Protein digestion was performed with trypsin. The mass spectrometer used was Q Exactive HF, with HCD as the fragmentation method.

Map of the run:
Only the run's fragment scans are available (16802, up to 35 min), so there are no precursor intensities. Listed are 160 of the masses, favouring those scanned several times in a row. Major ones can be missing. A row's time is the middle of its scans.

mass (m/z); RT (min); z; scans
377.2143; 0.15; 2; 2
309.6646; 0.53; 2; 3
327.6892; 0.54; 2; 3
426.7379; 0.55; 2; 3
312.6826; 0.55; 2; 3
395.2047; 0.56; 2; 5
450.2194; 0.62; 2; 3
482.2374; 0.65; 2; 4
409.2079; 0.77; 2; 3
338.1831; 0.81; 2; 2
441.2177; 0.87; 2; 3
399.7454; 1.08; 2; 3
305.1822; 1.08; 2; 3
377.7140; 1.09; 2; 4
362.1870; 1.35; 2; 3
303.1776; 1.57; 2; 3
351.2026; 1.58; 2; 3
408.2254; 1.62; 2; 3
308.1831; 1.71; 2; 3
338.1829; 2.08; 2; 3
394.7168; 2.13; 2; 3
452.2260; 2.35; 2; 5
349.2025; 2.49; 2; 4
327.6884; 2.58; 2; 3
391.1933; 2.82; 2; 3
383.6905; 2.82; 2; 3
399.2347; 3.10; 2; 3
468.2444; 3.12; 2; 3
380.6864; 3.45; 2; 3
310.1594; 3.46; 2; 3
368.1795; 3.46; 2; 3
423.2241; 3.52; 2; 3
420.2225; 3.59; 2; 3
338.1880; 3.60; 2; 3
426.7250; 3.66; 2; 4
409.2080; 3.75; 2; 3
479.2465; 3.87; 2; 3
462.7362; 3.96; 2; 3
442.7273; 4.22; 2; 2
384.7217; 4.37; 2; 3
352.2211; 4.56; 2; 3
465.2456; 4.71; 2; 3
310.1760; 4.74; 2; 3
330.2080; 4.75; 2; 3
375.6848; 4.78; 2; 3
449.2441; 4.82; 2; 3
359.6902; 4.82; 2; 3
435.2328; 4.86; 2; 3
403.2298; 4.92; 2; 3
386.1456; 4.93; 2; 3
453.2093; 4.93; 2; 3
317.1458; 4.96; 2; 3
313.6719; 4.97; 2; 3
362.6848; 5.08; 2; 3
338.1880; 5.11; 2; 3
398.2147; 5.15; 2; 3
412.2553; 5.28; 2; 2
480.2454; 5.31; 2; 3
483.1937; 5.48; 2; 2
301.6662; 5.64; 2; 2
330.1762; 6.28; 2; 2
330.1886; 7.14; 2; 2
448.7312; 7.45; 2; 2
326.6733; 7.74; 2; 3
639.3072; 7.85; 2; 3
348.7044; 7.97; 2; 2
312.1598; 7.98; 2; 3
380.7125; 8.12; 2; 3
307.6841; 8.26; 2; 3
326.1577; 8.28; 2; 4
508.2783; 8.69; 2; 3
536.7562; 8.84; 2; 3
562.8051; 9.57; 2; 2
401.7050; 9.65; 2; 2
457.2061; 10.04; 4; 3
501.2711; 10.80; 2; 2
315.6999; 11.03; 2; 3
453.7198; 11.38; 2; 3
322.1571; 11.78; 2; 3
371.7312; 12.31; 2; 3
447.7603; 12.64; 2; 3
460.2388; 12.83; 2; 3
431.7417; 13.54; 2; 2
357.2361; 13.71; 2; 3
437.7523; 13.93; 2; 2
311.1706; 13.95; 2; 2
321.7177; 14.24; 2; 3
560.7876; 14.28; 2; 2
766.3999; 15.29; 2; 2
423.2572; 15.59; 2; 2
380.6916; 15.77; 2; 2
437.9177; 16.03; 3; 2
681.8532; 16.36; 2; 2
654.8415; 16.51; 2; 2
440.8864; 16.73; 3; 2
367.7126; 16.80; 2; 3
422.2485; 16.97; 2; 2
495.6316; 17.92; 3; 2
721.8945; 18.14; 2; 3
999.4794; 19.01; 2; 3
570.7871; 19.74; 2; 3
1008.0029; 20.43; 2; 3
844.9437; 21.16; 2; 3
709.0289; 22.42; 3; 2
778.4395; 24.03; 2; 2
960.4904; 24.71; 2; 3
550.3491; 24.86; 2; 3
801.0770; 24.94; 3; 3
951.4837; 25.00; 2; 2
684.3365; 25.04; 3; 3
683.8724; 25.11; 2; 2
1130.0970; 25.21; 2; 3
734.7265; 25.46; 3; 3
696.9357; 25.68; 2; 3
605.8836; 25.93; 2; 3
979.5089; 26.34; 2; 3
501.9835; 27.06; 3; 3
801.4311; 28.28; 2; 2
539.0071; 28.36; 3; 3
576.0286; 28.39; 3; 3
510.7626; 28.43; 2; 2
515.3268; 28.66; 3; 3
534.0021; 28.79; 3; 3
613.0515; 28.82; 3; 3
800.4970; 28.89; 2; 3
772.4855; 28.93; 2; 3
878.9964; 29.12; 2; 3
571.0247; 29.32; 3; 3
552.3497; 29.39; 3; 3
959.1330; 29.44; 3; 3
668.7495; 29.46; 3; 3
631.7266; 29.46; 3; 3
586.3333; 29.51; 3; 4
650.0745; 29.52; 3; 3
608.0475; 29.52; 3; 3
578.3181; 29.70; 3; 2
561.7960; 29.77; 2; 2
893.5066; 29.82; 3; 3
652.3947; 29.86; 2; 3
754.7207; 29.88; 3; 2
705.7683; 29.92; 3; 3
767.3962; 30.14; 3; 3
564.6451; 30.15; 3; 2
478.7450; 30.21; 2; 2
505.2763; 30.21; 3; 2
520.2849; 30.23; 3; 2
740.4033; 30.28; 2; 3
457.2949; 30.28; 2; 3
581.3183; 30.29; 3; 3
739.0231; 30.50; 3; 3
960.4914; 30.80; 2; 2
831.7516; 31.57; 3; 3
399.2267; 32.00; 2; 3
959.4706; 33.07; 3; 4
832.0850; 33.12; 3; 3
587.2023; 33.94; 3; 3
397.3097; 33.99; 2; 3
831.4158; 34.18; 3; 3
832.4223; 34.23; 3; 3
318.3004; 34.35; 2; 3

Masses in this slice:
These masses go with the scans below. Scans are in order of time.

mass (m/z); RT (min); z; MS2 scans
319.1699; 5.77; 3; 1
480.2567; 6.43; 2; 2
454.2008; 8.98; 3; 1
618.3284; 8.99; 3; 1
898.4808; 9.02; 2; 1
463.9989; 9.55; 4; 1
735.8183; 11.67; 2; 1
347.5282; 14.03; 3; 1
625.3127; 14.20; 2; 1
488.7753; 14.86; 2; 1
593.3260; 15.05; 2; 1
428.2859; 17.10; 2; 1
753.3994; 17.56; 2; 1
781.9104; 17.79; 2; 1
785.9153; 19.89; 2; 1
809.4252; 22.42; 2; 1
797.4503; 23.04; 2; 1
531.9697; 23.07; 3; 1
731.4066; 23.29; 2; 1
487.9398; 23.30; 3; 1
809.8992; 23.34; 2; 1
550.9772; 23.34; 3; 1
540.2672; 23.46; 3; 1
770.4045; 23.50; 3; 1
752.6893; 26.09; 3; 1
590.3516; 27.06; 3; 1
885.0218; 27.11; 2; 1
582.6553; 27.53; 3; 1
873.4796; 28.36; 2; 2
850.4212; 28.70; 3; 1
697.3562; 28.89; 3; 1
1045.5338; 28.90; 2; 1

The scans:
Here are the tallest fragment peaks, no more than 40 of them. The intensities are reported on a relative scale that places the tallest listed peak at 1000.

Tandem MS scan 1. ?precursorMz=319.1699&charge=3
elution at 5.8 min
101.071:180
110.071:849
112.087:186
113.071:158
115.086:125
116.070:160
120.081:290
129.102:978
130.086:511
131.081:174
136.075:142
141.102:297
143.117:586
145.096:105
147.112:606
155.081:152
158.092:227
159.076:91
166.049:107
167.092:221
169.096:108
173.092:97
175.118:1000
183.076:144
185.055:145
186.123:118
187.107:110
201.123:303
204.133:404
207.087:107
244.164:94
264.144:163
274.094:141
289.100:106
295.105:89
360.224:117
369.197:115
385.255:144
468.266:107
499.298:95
ID: AQASTHGVGK (strong, 90%)
Annotated peaks:
y1-H2O	129.102
immonium H	110.071
y1	147.112
y1-NH3	130.086
y2	204.133
immonium Q	101.071
b2-NH3	183.076
y2-H2O	186.123
y4	360.224
y2-NH3	187.107

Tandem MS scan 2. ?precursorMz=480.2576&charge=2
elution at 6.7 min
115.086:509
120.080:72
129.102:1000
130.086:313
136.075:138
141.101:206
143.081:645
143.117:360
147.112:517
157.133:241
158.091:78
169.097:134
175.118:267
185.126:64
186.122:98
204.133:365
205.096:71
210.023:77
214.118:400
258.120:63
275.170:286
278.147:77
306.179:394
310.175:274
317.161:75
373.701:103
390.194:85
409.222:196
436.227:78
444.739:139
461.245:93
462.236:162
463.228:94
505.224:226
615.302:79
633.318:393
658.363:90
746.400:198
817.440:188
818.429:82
ID: AAAIKDDAGK (strong, 90%)
Annotated peaks:
y1-H2O	129.102
b2	143.081
y1	147.112
a2	115.086
b3	214.118
y6	633.318
y2	204.133
y1-NH3	130.086
y3	275.170
int AI-CO	157.133
y5	505.224
y7	746.400
y8^2+	409.222
y8	817.440
y9^2+	444.739
y7^2+	373.701
a3	186.122
y4	390.194
y6-H2O	615.302
y9-NH3^2+	436.227
y6^2+	317.161
int AI	185.126

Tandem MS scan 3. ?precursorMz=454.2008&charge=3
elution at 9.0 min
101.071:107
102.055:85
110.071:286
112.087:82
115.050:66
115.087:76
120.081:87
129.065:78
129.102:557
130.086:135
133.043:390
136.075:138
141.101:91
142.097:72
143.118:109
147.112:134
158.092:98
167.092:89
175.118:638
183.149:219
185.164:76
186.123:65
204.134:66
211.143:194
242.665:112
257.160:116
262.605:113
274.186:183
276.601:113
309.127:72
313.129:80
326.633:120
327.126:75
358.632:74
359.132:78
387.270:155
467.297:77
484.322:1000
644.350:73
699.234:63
ID: GGGHC[+57.0215]M[+15.9949]TC[+57.0215]PIVR (very strong, 99%)
Annotated peaks:
y4	484.322
y1	175.118
immonium C(cam)	133.043
immonium H	110.071
int PI-CO	183.149
int PI	211.143
y2	274.186
y3	387.270
y2-NH3	257.160
y4^2+	242.665
y1-NH3	158.092
immonium R-NH3	112.087
y4-NH3	467.297
y5	644.350
b4	309.127
b2	115.050
b7-H2O	699.234

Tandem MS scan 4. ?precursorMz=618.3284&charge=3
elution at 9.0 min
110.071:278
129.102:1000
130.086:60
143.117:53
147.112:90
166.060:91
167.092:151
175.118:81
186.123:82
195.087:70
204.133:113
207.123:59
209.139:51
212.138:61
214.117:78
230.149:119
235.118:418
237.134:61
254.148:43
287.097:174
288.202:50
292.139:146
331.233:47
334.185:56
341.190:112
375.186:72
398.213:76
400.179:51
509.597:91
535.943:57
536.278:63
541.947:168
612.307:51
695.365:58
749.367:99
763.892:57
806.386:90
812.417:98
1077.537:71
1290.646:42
ID: TKPHVNVGTIGHVDH[+57.0215]GK (moderate, 70%); else none of these (very weak, 30%)
Annotated peaks:
y1-H2O	129.102
immonium H	110.071
y15^3+	541.947
b2	230.149
y2	204.133
y6	749.367
y15^2+	812.417
y14^3+	509.597
y1	147.112
y7	806.386
y2-H2O	186.123
y3	398.213
y6^2+	375.186
y10	1077.537
b2-H2O	212.138
y1-NH3	130.086
y13^2+	695.365
y14^2+	763.892
int PHV	334.185
y5	612.307
y12	1290.646

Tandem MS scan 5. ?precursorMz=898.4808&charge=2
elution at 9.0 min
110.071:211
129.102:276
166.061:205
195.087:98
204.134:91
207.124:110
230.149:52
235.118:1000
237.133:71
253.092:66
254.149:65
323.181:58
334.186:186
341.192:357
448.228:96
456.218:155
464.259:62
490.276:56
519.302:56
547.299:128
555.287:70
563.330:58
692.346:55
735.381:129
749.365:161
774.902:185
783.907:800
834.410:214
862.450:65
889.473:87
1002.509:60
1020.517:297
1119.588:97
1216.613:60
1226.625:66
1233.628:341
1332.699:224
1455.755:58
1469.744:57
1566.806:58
ID: TKPHVNVGTIGHVDHGK (very strong, 99%)
Annotated peaks:
int PH	235.118
y15^2+	783.907
y3	341.192
y12	1233.628
y10	1020.517
y1-H2O	129.102
y13	1332.699
immonium H	110.071
int PHV	334.186
y15-H2O^2+	774.902
y7	749.365
y4	456.218
y14^2+	735.381
int PHVNV	547.299
int PH-CO	207.124
int GH	195.087
y11	1119.588
int PHVN	448.228
y2	204.134
precursor-H2O^2+	889.473
int HV	237.133
y5	555.287
int DH	253.092
y8	862.450
b4	464.259
y12-NH3	1216.613
y10-H2O	1002.509
b5	563.330
y15	1566.806
b14	1455.755
y3-H2O	323.181
y14	1469.744
y6	692.346
b2	230.149

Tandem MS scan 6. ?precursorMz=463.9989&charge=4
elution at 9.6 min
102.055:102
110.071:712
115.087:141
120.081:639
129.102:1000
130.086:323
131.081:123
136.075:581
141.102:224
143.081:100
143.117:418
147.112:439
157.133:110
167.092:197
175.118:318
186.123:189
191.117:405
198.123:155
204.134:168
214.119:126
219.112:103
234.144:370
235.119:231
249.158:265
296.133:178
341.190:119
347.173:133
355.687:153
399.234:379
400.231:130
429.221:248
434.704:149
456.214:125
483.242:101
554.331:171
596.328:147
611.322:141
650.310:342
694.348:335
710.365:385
ID: TKPHVNVGTIGH[+57.0215]VDHGK (very weak, 20%); else TKPH[+57.0215]VNVGTIGHVDHGK (very weak, 10%); else none of these (moderate, 70%)
Annotated peaks (best match):
y1-H2O	129.102
immonium H	110.071
y1	147.112
y1-NH3	130.086
y2-H2O	186.123
y2	204.134
y4	456.214
y3	341.190

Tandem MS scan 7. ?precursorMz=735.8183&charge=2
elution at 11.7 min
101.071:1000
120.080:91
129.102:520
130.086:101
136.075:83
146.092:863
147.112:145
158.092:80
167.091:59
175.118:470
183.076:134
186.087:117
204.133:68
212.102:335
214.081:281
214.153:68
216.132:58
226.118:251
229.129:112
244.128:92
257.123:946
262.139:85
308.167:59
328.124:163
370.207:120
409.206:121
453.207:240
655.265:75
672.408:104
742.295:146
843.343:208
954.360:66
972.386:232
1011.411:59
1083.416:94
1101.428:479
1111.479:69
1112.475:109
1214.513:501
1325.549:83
ID: [+57.0215]-AQIEETSSDYDR (moderate, 75%); else none of these (very weak, 25%)
Annotated peaks:
a1	101.071
b2	257.123
y10	1214.513
y9	1101.428
y1	175.118
y3	453.207
y8	972.386
y7	843.343
y6	742.295
b3	370.207
a2	229.129
y9-H2O	1083.416
y11-NH3	1325.549
immonium Y	136.075
y1-NH3	158.092
y5	655.265

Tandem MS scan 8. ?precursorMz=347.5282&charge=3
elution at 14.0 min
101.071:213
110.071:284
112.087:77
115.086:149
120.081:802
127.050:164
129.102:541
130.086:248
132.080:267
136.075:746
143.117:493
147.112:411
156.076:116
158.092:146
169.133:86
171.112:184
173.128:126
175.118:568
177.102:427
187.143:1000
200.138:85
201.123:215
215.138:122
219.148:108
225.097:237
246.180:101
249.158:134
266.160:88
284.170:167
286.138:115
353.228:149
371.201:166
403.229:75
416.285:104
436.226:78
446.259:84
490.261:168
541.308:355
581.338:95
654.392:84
ID: TIGDAVSHLK (weak, 45%); else none of these (weak, 55%)
Annotated peaks:
a2	187.143
y1-H2O	129.102
y1	147.112
immonium H	110.071
y1-NH3	130.086
b2	215.138
int IGD	286.138
y6	654.392

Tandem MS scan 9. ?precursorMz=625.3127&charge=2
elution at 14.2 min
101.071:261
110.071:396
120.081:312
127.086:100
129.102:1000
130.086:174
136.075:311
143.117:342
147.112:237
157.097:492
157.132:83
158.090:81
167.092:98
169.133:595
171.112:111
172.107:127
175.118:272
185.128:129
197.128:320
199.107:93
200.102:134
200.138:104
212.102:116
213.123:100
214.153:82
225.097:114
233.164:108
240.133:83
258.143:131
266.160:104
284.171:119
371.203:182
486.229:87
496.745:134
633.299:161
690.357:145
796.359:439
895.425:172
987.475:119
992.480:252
ID: GVTPVYFDSHK (very strong, 99%)
Annotated peaks:
a2	129.102
int PV-CO	169.133
b2	157.097
y6	796.359
immonium H	110.071
int PV	197.128
immonium F	120.081
immonium Y	136.075
y8	992.480
y1	147.112
y3	371.203
y1-NH3	130.086
y7	895.425
y5	633.299
y8^2+	496.745
b3	258.143
y2	284.171
int SH	225.097
int TP-CO	171.112
y2-H2O	266.160
int TP	199.107
y4	486.229
b3-H2O	240.133

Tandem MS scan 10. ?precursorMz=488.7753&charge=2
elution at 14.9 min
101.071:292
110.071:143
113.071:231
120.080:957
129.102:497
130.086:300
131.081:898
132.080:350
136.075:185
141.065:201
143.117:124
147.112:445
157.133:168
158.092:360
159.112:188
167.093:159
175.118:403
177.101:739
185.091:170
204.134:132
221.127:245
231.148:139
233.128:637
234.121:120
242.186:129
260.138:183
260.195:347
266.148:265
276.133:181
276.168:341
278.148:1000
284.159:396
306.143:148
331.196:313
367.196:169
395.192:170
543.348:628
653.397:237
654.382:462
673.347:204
ID: [+57.0215]-TFQPSVLK (moderate, 70%); else none of these (very weak, 30%)
Annotated peaks:
a2	278.148
immonium F	120.080
a1	131.081
y5	543.348
y1-H2O	129.102
y6-NH3	654.382
y1	147.112
int PSV	284.159
y2	260.195
y1-NH3	130.086
immonium Q	101.071
int PSV-H2O	266.148
y6-H2O	653.397
int FQ	276.133
int PS	185.091
b2	306.143
y2-H2O	242.186

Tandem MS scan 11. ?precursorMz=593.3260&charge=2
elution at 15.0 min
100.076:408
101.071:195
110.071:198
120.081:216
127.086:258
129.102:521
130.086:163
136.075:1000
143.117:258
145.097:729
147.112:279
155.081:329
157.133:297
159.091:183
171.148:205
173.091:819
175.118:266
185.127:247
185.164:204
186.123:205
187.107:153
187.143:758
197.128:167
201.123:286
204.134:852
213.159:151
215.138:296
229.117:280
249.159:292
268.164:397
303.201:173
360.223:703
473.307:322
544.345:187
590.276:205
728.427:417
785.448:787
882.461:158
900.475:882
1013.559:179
ID: ATIDGPSALGVGK (very strong, 99%)
Annotated peaks:
y10	900.475
y2	204.134
b2	173.091
y9	785.448
int TI-CO	187.143
a2	145.097
y4	360.223
y1-H2O	129.102
y8	728.427
b3-H2O	268.164
b2-H2O	155.081
y5	473.307
int AL-CO	157.133
int TI	215.138
int ID-CO	201.123
int ID	229.117
y1	147.112
int AL	185.127
y2-H2O	186.123
y6	544.345
y11	1013.559
y3	303.201
int TI-H2O	197.128
y1-NH3	130.086
y10-H2O	882.461
y2-NH3	187.107

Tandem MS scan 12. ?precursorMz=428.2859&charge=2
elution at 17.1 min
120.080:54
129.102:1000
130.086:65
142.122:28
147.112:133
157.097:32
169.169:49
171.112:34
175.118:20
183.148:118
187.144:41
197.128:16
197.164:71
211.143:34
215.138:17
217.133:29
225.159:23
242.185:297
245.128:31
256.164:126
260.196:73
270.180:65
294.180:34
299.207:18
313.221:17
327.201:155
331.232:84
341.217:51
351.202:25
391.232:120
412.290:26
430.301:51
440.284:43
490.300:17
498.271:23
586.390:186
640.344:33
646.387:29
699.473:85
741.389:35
ID: [+57.0215]-VLGVVALK (strong, 90%)
Annotated peaks:
a1	129.102
a2	242.185
y6	586.390
b3	327.201
y1	147.112
int GVV	256.164
y7	699.473
y3	331.232
y2	260.196
y1-NH3	130.086
b2	270.180
y4	430.301
int LG	171.112
b1	157.097
y4-H2O	412.290
a3	299.207
y3-H2O	313.221

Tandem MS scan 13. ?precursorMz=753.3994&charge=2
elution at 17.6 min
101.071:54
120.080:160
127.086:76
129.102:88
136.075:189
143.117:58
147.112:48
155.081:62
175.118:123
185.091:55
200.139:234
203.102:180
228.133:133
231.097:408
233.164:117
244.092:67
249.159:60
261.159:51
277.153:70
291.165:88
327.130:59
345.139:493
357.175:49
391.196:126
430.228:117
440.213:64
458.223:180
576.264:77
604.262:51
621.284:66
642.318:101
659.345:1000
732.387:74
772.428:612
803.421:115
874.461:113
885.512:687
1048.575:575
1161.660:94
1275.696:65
ID: TENLYILPASQTR (very strong, 99%)
Annotated peaks:
y6	659.345
y8	885.512
y7	772.428
y9	1048.575
b3	345.139
b2	231.097
int NL-CO	200.139
immonium Y	136.075
a2	203.102
b4	458.223
int NL	228.133
int NLY	391.196
y1	175.118
a4	430.228
y6-NH3	642.318
y10	1161.660
int LY	277.153
int EN	244.092
b5	621.284
y11	1275.696
b4-H2O	440.213
int LY-CO	249.159
b3-H2O	327.130
immonium Q	101.071
b5-NH3	604.262
int ENL	357.175

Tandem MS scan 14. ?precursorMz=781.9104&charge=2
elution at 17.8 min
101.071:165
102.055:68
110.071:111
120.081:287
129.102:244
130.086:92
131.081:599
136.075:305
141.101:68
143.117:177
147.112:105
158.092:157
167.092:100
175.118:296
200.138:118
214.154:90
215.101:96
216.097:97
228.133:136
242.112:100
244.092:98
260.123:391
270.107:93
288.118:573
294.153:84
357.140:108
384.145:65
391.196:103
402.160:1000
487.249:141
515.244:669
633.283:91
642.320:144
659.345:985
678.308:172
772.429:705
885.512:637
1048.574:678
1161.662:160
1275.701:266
Relative to scan 13, the neutral mass is about 57.02 Da heavier. The peaks in common include scan 13's y1, y6, y7, y8, y9, y10 and y11. Shifted by that mass: that scan's b2 to 288.118, b3 to 402.160, b4 to 515.244, b5 to 678.308.
ID: [+57.0215]-TENLYILPASQTR (weak, 55%); else TE[+57.0215]NLYILPASQTR (very weak, 15%); else none of these (very weak, 30%)
Annotated peaks (best match):
b3	402.160
y6	659.345
y7	772.429
y9	1048.574
b4	515.244
y8	885.512
a1	131.081
b2	288.118
a2	260.123
immonium Y	136.075
y1	175.118
y11	1275.701
b5	678.308
immonium Q	101.071
y10	1161.662
y1-NH3	158.092
y6-NH3	642.320
a4	487.249
int NL	228.133
int NL-CO	200.138
int NLY	391.196
int EN	244.092
int SQ	216.097
b2-H2O	270.107
immonium E	102.055

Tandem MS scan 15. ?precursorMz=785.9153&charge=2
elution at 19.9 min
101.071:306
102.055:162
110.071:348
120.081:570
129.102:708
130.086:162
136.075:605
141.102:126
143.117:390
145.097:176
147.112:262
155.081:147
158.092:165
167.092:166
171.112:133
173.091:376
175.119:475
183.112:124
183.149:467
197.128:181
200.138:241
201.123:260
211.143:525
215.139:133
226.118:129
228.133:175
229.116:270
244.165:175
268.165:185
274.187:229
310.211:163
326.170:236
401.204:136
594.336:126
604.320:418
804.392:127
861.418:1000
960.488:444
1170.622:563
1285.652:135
ID: ATIDPLVGAQ[+0.9840]PFQGR (strong, 95%)
Annotated peaks:
y8	861.418
immonium F	120.081
y11	1170.622
int PL	211.143
y1	175.119
int PL-CO	183.149
y9	960.488
y5	604.320
b2	173.091
immonium Q	101.071
int ID	229.116
int ID-CO	201.123
int IDP	326.170
b3-H2O	268.165
int TI-H2O	197.128
a2	145.097
int VGA	228.133
y1-NH3	158.092
int PLV	310.211
b2-H2O	155.081
b4	401.204
y12	1285.652
int TI	215.139
y7	804.392

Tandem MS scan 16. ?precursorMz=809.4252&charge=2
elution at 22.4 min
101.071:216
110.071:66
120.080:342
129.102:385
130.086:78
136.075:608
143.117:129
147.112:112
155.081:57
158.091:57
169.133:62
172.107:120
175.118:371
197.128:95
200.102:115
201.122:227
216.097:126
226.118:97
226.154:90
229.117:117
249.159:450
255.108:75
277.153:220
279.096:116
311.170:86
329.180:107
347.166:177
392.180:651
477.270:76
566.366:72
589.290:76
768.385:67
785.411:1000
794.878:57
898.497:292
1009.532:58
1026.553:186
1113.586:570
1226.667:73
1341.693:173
ID: LYDISQLPVLEGDR (very strong, 99%)
Annotated peaks:
y7	785.411
b3	392.180
immonium Y	136.075
y10	1113.586
a2	249.159
y1	175.118
y8	898.497
int IS	201.122
b2	277.153
immonium Q	101.071
y9	1026.553
y3	347.166
y12	1341.693
int SQ	216.097
int DI	229.117
int YD	279.096
int ISQ	329.180
int PV	197.128
int ISQ-H2O	311.170
y5	589.290
y11	1226.667
y7-NH3	768.385
int PV-CO	169.133
y9-NH3	1009.532
y1-NH3	158.091

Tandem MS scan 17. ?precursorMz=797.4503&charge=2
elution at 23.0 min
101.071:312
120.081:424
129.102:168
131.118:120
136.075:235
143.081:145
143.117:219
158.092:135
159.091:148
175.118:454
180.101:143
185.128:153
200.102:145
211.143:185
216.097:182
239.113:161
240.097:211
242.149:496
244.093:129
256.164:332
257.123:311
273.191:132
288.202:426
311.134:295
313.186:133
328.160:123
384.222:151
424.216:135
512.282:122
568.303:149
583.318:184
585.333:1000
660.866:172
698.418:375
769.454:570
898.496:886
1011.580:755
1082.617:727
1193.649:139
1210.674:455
ID: AAIQQAIEALPAELR (very strong, 99%)
Annotated peaks:
y5	585.333
y8	898.496
y9	1011.580
y10	1082.617
y7	769.454
int IQ	242.149
y11	1210.674
y1	175.118
y2	288.202
y6	698.418
b3	256.164
immonium Q	101.071
int QQ	257.123
int LP	211.143
b6	583.318
y12-H2O^2+	660.866
int AI	185.128
b4	384.222
y5-NH3	568.303
int QA	200.102
b2	143.081
y11-NH3	1193.649
y1-NH3	158.092
int AIQ	313.186
int QQA	328.160
b5	512.282

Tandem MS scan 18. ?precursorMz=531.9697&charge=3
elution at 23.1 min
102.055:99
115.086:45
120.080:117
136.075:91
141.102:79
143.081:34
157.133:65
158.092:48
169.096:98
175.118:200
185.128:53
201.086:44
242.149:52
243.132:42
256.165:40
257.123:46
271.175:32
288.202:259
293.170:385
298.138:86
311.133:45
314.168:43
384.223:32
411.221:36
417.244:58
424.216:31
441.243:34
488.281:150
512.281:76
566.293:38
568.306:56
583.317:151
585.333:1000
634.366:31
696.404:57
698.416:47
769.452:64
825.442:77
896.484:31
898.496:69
Same neutral mass as scan 17, in a different charge state and at about the same time. Shared peaks include scan 17's b5, b6, y1, y2, y5, y6, y7 and y8.
ID: AAIQQAIEALPAELR (very strong, 99%)
Annotated peaks:
y5	585.333
y5^2+	293.170
y2	288.202
y1	175.118
b6	583.317
y4	488.281
immonium E	102.055
int PA	169.096
int PAE	298.138
int PA-CO	141.102
b8	825.442
b5	512.281
y8	898.496
int AI-CO	157.133
y7	769.452
y3	417.244
b7	696.404
y5-NH3	568.306
int AI	185.128
int IQ	242.149
y1-NH3	158.092
y6	698.416
int QQ	257.123
a2	115.086
int EA	201.086
int AIE	314.168
int IE	243.132
b3	256.165
b6-NH3	566.293
int EALP	411.221
b2	143.081
int AIQQ	441.243
b4	384.223
y2-NH3	271.175
b9	896.484

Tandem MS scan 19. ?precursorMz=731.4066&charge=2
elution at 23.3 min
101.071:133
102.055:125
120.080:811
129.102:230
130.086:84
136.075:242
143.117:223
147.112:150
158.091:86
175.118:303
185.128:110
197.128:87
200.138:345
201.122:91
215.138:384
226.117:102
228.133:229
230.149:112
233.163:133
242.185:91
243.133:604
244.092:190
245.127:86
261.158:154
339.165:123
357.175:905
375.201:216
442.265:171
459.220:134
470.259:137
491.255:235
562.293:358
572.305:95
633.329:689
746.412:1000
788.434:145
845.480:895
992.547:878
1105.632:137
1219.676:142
ID: LENLFVLAASQTR (very strong, 99%)
Annotated peaks:
y7	746.412
b3	357.175
y8	845.480
y9	992.547
immonium F	120.080
y6	633.329
b2	243.133
a2	215.138
y5	562.293
int NL-CO	200.138
y1	175.118
y4	491.255
int NL	228.133
int NLF	375.201
int EN	244.092
a4	442.265
int LF	261.158
y11	1219.676
y10	1105.632
b4	470.259
int LF-CO	233.163
immonium Q	101.071
immonium E	102.055
b3-H2O	339.165
int LA	185.128
y1-NH3	158.091

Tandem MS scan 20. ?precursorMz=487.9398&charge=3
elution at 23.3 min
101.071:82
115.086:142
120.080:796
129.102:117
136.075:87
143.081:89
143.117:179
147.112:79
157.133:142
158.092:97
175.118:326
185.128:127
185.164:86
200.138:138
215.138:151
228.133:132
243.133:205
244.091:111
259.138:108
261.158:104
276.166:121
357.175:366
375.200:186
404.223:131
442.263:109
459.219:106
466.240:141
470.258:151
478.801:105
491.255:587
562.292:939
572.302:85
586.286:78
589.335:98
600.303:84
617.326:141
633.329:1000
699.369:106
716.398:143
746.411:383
Same neutral mass as scan 19, at another charge and at about the same time. Recurring here: scan 19's b2, b3, b4, y1, y4, y5, y6 and y7.
ID: LENLFVLAASQTR (very strong, 99%)
Annotated peaks:
y6	633.329
y5	562.292
immonium F	120.080
y4	491.255
y7	746.411
b3	357.175
y1	175.118
b2	243.133
int NLF	375.200
a2	215.138
b4	470.258
b6	716.398
int AA-CO	115.086
int LA-CO	157.133
b5	617.326
int NL-CO	200.138
int NL	228.133
y3	404.223
int LA	185.128
y2	276.166
int EN	244.091
a4	442.263
y2-NH3	259.138
b6-NH3	699.369
int LF	261.158
a5	589.335
y1-NH3	158.092
int AA	143.081
b5-NH3	600.303
immonium Q	101.071

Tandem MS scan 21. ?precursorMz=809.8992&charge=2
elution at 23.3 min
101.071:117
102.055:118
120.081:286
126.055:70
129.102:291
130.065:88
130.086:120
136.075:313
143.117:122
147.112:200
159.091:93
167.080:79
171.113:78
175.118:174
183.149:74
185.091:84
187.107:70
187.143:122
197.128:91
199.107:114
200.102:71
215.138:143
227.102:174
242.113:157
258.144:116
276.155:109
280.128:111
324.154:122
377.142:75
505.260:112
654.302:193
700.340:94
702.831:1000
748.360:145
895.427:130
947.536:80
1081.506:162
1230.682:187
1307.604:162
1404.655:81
ID: LTPPEWFGWTQEK (very strong, 99%)
Annotated peaks:
y11^2+	702.831
y1-H2O	129.102
immonium F	120.081
y1	147.112
y10^2+	654.302
int PE	227.102
y10	1307.604
y8	1081.506
y6	748.360
b2	215.138
y7	895.427
a2	187.143
int PPE	324.154
y1-NH3	130.086
immonium E	102.055
immonium Q	101.071
y2-H2O	258.144
int TP	199.107
y4	505.260
y2	276.155
immonium W	159.091
b2-H2O	197.128
y11	1404.655
int TP-CO	171.113

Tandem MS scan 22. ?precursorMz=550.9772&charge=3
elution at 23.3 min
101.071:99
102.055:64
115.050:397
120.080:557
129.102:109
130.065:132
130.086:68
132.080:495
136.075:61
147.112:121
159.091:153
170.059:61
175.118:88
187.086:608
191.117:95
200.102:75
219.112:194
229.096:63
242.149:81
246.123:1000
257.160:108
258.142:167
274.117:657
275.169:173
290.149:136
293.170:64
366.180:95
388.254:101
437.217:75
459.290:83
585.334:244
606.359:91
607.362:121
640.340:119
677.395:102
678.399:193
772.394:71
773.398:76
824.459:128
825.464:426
ID: [+57.0215]-AAIQQAIEALPAELR (very weak, 35%); else none of these (moderate, 65%)
Annotated peaks:
y5	585.334
b6	640.340
a1	101.071
y1	175.118
b2	200.102
y5^2+	293.170
immonium E	102.055

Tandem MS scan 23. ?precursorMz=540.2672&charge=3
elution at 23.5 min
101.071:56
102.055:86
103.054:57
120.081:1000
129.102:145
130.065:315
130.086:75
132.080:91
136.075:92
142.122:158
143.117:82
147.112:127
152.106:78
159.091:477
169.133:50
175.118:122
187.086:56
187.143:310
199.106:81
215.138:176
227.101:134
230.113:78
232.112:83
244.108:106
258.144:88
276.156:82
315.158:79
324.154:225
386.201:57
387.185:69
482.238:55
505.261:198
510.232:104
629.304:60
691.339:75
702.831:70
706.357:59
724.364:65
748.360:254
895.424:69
The same neutral mass as scan 21, at another charge and at about the same time. Shared peaks include scan 21's b2, y1, y2, y4, y6, y7 and y11^2+.
ID: LTPPEWFGWTQEK (very strong, 99%)
Annotated peaks:
immonium F	120.081
immonium W	159.091
a2	187.143
y6	748.360
int PPE	324.154
y4	505.261
b2	215.138
y1-H2O	129.102
int PE	227.101
y1	147.112
int GW	244.108
int PPEW	510.232
y2-H2O	258.144
immonium E	102.055
y2	276.156
int TP	199.106
int TQ	230.113
y5	691.339
y1-NH3	130.086
y11^2+	702.831
y7	895.424
y3-NH3	387.185
b6	724.364
b6-H2O	706.357
y3-H2O	386.201
immonium Q	101.071

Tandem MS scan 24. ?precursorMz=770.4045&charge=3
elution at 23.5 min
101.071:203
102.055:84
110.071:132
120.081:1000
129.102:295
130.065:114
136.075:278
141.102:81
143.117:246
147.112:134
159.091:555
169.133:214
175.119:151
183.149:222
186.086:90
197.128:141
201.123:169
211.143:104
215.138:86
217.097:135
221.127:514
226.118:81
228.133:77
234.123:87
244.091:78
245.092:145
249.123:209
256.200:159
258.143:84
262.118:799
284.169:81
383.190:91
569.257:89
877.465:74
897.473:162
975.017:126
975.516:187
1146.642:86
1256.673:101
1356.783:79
ID: FNVPVADADIEKLPYITFEK (weak, 60%); else none of these (weak, 40%)
Annotated peaks:
immonium F	120.081
b2	262.118
y1-H2O	129.102
immonium Y	136.075
y17^2+ 13C	975.516
y7	897.473
b2-NH3	245.092
y1	147.112
y17^2+	975.017
int PVAD	383.190
int PVADAD	569.257
a2	234.123
immonium E	102.055
y2-H2O	258.143

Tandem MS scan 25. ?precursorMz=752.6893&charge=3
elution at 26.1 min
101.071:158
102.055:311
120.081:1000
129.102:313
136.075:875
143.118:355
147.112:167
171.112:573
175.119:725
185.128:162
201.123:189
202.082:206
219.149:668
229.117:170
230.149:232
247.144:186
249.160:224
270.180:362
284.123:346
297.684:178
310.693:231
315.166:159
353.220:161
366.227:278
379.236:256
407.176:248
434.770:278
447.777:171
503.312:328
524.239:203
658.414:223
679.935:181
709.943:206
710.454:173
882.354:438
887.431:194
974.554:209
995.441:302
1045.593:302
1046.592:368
ID: FIPADMSEVSALLDQDAYDR (weak, 60%); else none of these (weak, 40%)
Annotated peaks:
immonium F	120.081
immonium Y	136.075
y1	175.119
y7	882.354
int PAD	284.123
immonium E	102.055
y8	995.441
y4	524.239
immonium Q	101.071

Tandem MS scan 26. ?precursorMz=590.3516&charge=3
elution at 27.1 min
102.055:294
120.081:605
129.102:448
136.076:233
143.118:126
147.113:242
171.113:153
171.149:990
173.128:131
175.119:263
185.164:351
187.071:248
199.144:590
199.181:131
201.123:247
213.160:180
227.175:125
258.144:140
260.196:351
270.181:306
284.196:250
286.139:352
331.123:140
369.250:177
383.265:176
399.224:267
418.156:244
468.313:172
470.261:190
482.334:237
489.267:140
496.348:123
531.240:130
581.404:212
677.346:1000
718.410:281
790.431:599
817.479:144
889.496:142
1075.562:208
ID: VVVGLLLGEVISTNDLK (very strong, 99%)
Annotated peaks:
y6	677.346
a2	171.149
y7	790.431
b2	199.144
y1-H2O	129.102
int GEV	286.139
int VI-CO	185.164
y2	260.196
int VGL	270.181
immonium E	102.055
int LGEV	399.224
int GLL	284.196
int GE	187.071
int IS	201.123
int STND	418.156
y1	147.113
b6	581.404
y10	1075.562
int VI	213.160
int VVGL	369.250
int VGLL	383.265
b5	468.313
int GL	171.113
y8	889.496
int TND	331.123
y4	489.267
int IS-CO	173.128
int LL-CO	199.181
int GL-CO	143.118
int LL	227.175

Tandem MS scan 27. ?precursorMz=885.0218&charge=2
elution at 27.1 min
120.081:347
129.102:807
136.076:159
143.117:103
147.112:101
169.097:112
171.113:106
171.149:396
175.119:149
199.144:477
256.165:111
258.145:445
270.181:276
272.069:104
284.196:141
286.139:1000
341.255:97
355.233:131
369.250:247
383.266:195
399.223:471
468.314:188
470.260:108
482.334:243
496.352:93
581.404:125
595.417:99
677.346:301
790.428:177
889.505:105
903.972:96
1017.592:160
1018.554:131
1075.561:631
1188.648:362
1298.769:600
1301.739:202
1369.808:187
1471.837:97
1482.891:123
The same neutral mass as scan 26, in a different charge state and at about the same time. The peaks in common include scan 26's b2, b5, b6, y1, y6, y7, y8 and y10.
ID: VVVGLLLGEVISTNDLK (very strong, 99%)
Annotated peaks:
int GEV	286.139
y1-H2O	129.102
y10	1075.561
b2	199.144
int LGEV	399.223
a2	171.149
y11	1188.648
y6	677.346
int VGL	270.181
int VVGL	369.250
y12	1301.739
int VGLL	383.266
b5	468.314
y7	790.428
int GLL	284.196
y9	1018.554
b4	355.233
b6	581.404
int VVG	256.165
y8	889.505
y1	147.112
y14	1471.837

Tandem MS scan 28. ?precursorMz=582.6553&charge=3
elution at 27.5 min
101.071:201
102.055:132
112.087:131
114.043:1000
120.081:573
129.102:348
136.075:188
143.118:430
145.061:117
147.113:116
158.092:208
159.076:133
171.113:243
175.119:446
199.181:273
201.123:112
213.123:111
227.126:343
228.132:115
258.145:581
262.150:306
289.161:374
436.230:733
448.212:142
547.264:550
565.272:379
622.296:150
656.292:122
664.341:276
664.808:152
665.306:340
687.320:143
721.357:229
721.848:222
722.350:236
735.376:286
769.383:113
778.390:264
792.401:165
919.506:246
ID: [+57.0215]-SGLIGLTQALAVEFGGR (very weak, 30%); else none of these (moderate, 70%)
Annotated peaks:
y4	436.230
immonium F	120.081
y5-H2O	547.264
y1	175.119
y5	565.272
y3	289.161
y7	735.376
y6	664.341
y9	919.506
y1-NH3	158.092
immonium Q	101.071
immonium E	102.055
immonium R-NH3	112.087
b1	145.061

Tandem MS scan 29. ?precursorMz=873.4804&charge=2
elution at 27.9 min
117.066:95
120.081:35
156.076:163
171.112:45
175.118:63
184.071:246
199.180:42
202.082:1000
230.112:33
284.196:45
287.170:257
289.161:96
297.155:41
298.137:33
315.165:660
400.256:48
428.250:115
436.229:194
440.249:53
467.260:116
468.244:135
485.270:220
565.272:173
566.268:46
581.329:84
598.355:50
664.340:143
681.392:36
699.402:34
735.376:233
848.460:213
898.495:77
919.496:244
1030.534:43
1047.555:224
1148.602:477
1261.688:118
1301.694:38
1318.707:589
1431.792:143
ID: [+57.0215]-SGLIGLTQALAVEFGGR (weak, 55%); else none of these (weak, 45%)
Annotated peaks:
b2	202.082
b3	315.165
y13	1318.707
y11	1148.602
a3	287.170
b2-H2O	184.071
y9	919.496
y7	735.376
y10	1047.555
b5	485.270
y8	848.460
y4	436.229
y5	565.272
y14	1431.792
y6	664.340
y12	1261.688
b5-H2O	467.260
b4	428.250
y3	289.161
a1	117.066
b9	898.495
y1	175.118
b6	598.355
a4	400.256
int GL	171.112
int GLI	284.196
y10-NH3	1030.534
b3-H2O	297.155
b7-H2O	681.392
immonium F	120.081
b7	699.402
int TQ	230.112

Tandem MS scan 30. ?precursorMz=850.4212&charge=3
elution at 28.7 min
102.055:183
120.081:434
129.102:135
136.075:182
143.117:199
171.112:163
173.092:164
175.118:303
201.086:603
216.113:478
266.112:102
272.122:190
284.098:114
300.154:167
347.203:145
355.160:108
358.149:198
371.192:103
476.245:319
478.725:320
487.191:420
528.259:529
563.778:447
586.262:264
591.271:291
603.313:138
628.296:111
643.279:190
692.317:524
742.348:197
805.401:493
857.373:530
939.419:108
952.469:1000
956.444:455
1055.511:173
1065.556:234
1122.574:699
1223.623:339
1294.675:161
ID: WNEVNVDVVAEATGLFLTDETAR (very strong, 99%)
Annotated peaks:
y8	952.469
y10	1122.574
int AE	201.086
b7	857.373
y6	692.317
y7	805.401
b8	956.444
immonium F	120.081
y11	1223.623
y4	476.245
y1	175.118
y5	591.271
y9	1065.556
int VA-CO	143.117
b6	742.348
int AEA	272.122
b5	643.279
immonium E	102.055
b9	1055.511
int VAE	300.154
int AT	173.092
int VA	171.112
y3	347.203
y11-H2O^2+	603.313
b8-NH3	939.419
int VAEA	371.192

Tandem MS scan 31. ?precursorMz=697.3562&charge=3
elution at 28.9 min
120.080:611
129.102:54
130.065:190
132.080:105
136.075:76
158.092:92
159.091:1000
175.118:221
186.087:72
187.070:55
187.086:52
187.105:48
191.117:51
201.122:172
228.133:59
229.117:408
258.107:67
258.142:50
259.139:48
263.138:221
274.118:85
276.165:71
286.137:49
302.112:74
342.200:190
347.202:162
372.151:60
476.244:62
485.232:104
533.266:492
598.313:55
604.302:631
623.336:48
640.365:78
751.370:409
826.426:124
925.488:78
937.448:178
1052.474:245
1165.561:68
ID: VEILNAADVIDWFAGEATR (very strong, 99%)
Annotated peaks:
immonium W	159.091
y6	604.302
immonium F	120.080
y5	533.266
y7	751.370
b2	229.117
y9	1052.474
y1	175.118
b3	342.200
y8	937.448
a2	201.122
y3	347.202
b8	826.426
y1-NH3	158.092
int DW-CO	274.118
b6	640.365
b9	925.488
int DW	302.112
int NA	186.087
y2	276.165
y10	1165.561
int AAD	258.107
y4	476.244
int NAAD	372.151
int LN	228.133
int AD	187.070
int ADV	286.137
b6-NH3	623.336
y2-NH3	259.139

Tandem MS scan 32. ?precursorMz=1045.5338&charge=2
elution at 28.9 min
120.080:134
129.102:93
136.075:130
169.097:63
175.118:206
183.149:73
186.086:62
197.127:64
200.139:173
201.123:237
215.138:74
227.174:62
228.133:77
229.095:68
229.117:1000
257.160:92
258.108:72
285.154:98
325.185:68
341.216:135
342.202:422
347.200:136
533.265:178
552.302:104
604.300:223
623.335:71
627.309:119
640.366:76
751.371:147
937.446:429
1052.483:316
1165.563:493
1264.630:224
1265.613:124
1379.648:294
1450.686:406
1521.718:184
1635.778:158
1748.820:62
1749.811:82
The same neutral mass as scan 31, at another charge and at about the same time. Recurring here: scan 31's y1, y3, y5, y6, y7, y8, y9 and y10.
ID: VEILNAADVIDWFAGEATR (very strong, 99%)
Annotated peaks:
b2	229.117
y10	1165.563
y8	937.446
b3	342.202
y13	1450.686
y9	1052.483
y12	1379.648
a2	201.123
y11	1264.630
y6	604.300
y1	175.118
y14	1521.718
y5	533.265
int LN-CO	200.139
y15	1635.778
y7	751.371
y3	347.200
int ILN	341.216
immonium F	120.080
b5-NH3	552.302
int LN	228.133
b6	640.366
int AAD	258.108
b6-NH3	623.335
int NA	186.086
int IL	227.174

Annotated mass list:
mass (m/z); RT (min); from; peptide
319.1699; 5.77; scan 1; AQASTHGVGK
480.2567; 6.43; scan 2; AAAIKDDAGK
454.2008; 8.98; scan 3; GGGHC[+57.0215]M[+15.9949]TC[+57.0215]PIVR
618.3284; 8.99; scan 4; TKPHVNVGTIGHVDH[+57.0215]GK (uncertain)
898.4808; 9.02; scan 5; TKPHVNVGTIGHVDHGK
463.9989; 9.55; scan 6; TKPHVNVGTIGH[+57.0215]VDHGK (only a guess)
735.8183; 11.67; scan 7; [+57.0215]-AQIEETSSDYDR (uncertain)
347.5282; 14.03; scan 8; TIGDAVSHLK (only a guess)
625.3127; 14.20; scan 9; GVTPVYFDSHK
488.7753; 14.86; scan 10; [+57.0215]-TFQPSVLK (uncertain)
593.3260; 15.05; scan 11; ATIDGPSALGVGK
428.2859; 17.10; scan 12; [+57.0215]-VLGVVALK
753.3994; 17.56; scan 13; TENLYILPASQTR
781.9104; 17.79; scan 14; [+57.0215]-TENLYILPASQTR (uncertain)
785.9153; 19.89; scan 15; ATIDPLVGAQ[+0.9840]PFQGR
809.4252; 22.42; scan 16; LYDISQLPVLEGDR
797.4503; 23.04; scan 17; AAIQQAIEALPAELR
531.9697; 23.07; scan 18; AAIQQAIEALPAELR
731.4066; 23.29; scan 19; LENLFVLAASQTR
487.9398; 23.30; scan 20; LENLFVLAASQTR
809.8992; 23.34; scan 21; LTPPEWFGWTQEK
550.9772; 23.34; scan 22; [+57.0215]-AAIQQAIEALPAELR (only a guess)
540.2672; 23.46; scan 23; LTPPEWFGWTQEK
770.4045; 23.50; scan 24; FNVPVADADIEKLPYITFEK (uncertain)
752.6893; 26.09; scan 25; FIPADMSEVSALLDQDAYDR (uncertain)
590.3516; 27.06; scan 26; VVVGLLLGEVISTNDLK
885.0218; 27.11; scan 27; VVVGLLLGEVISTNDLK
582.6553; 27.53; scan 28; [+57.0215]-SGLIGLTQALAVEFGGR (only a guess)
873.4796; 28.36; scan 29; [+57.0215]-SGLIGLTQALAVEFGGR (uncertain)
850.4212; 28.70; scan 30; WNEVNVDVVAEATGLFLTDETAR
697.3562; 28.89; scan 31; VEILNAADVIDWFAGEATR
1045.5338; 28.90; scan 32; VEILNAADVIDWFAGEATR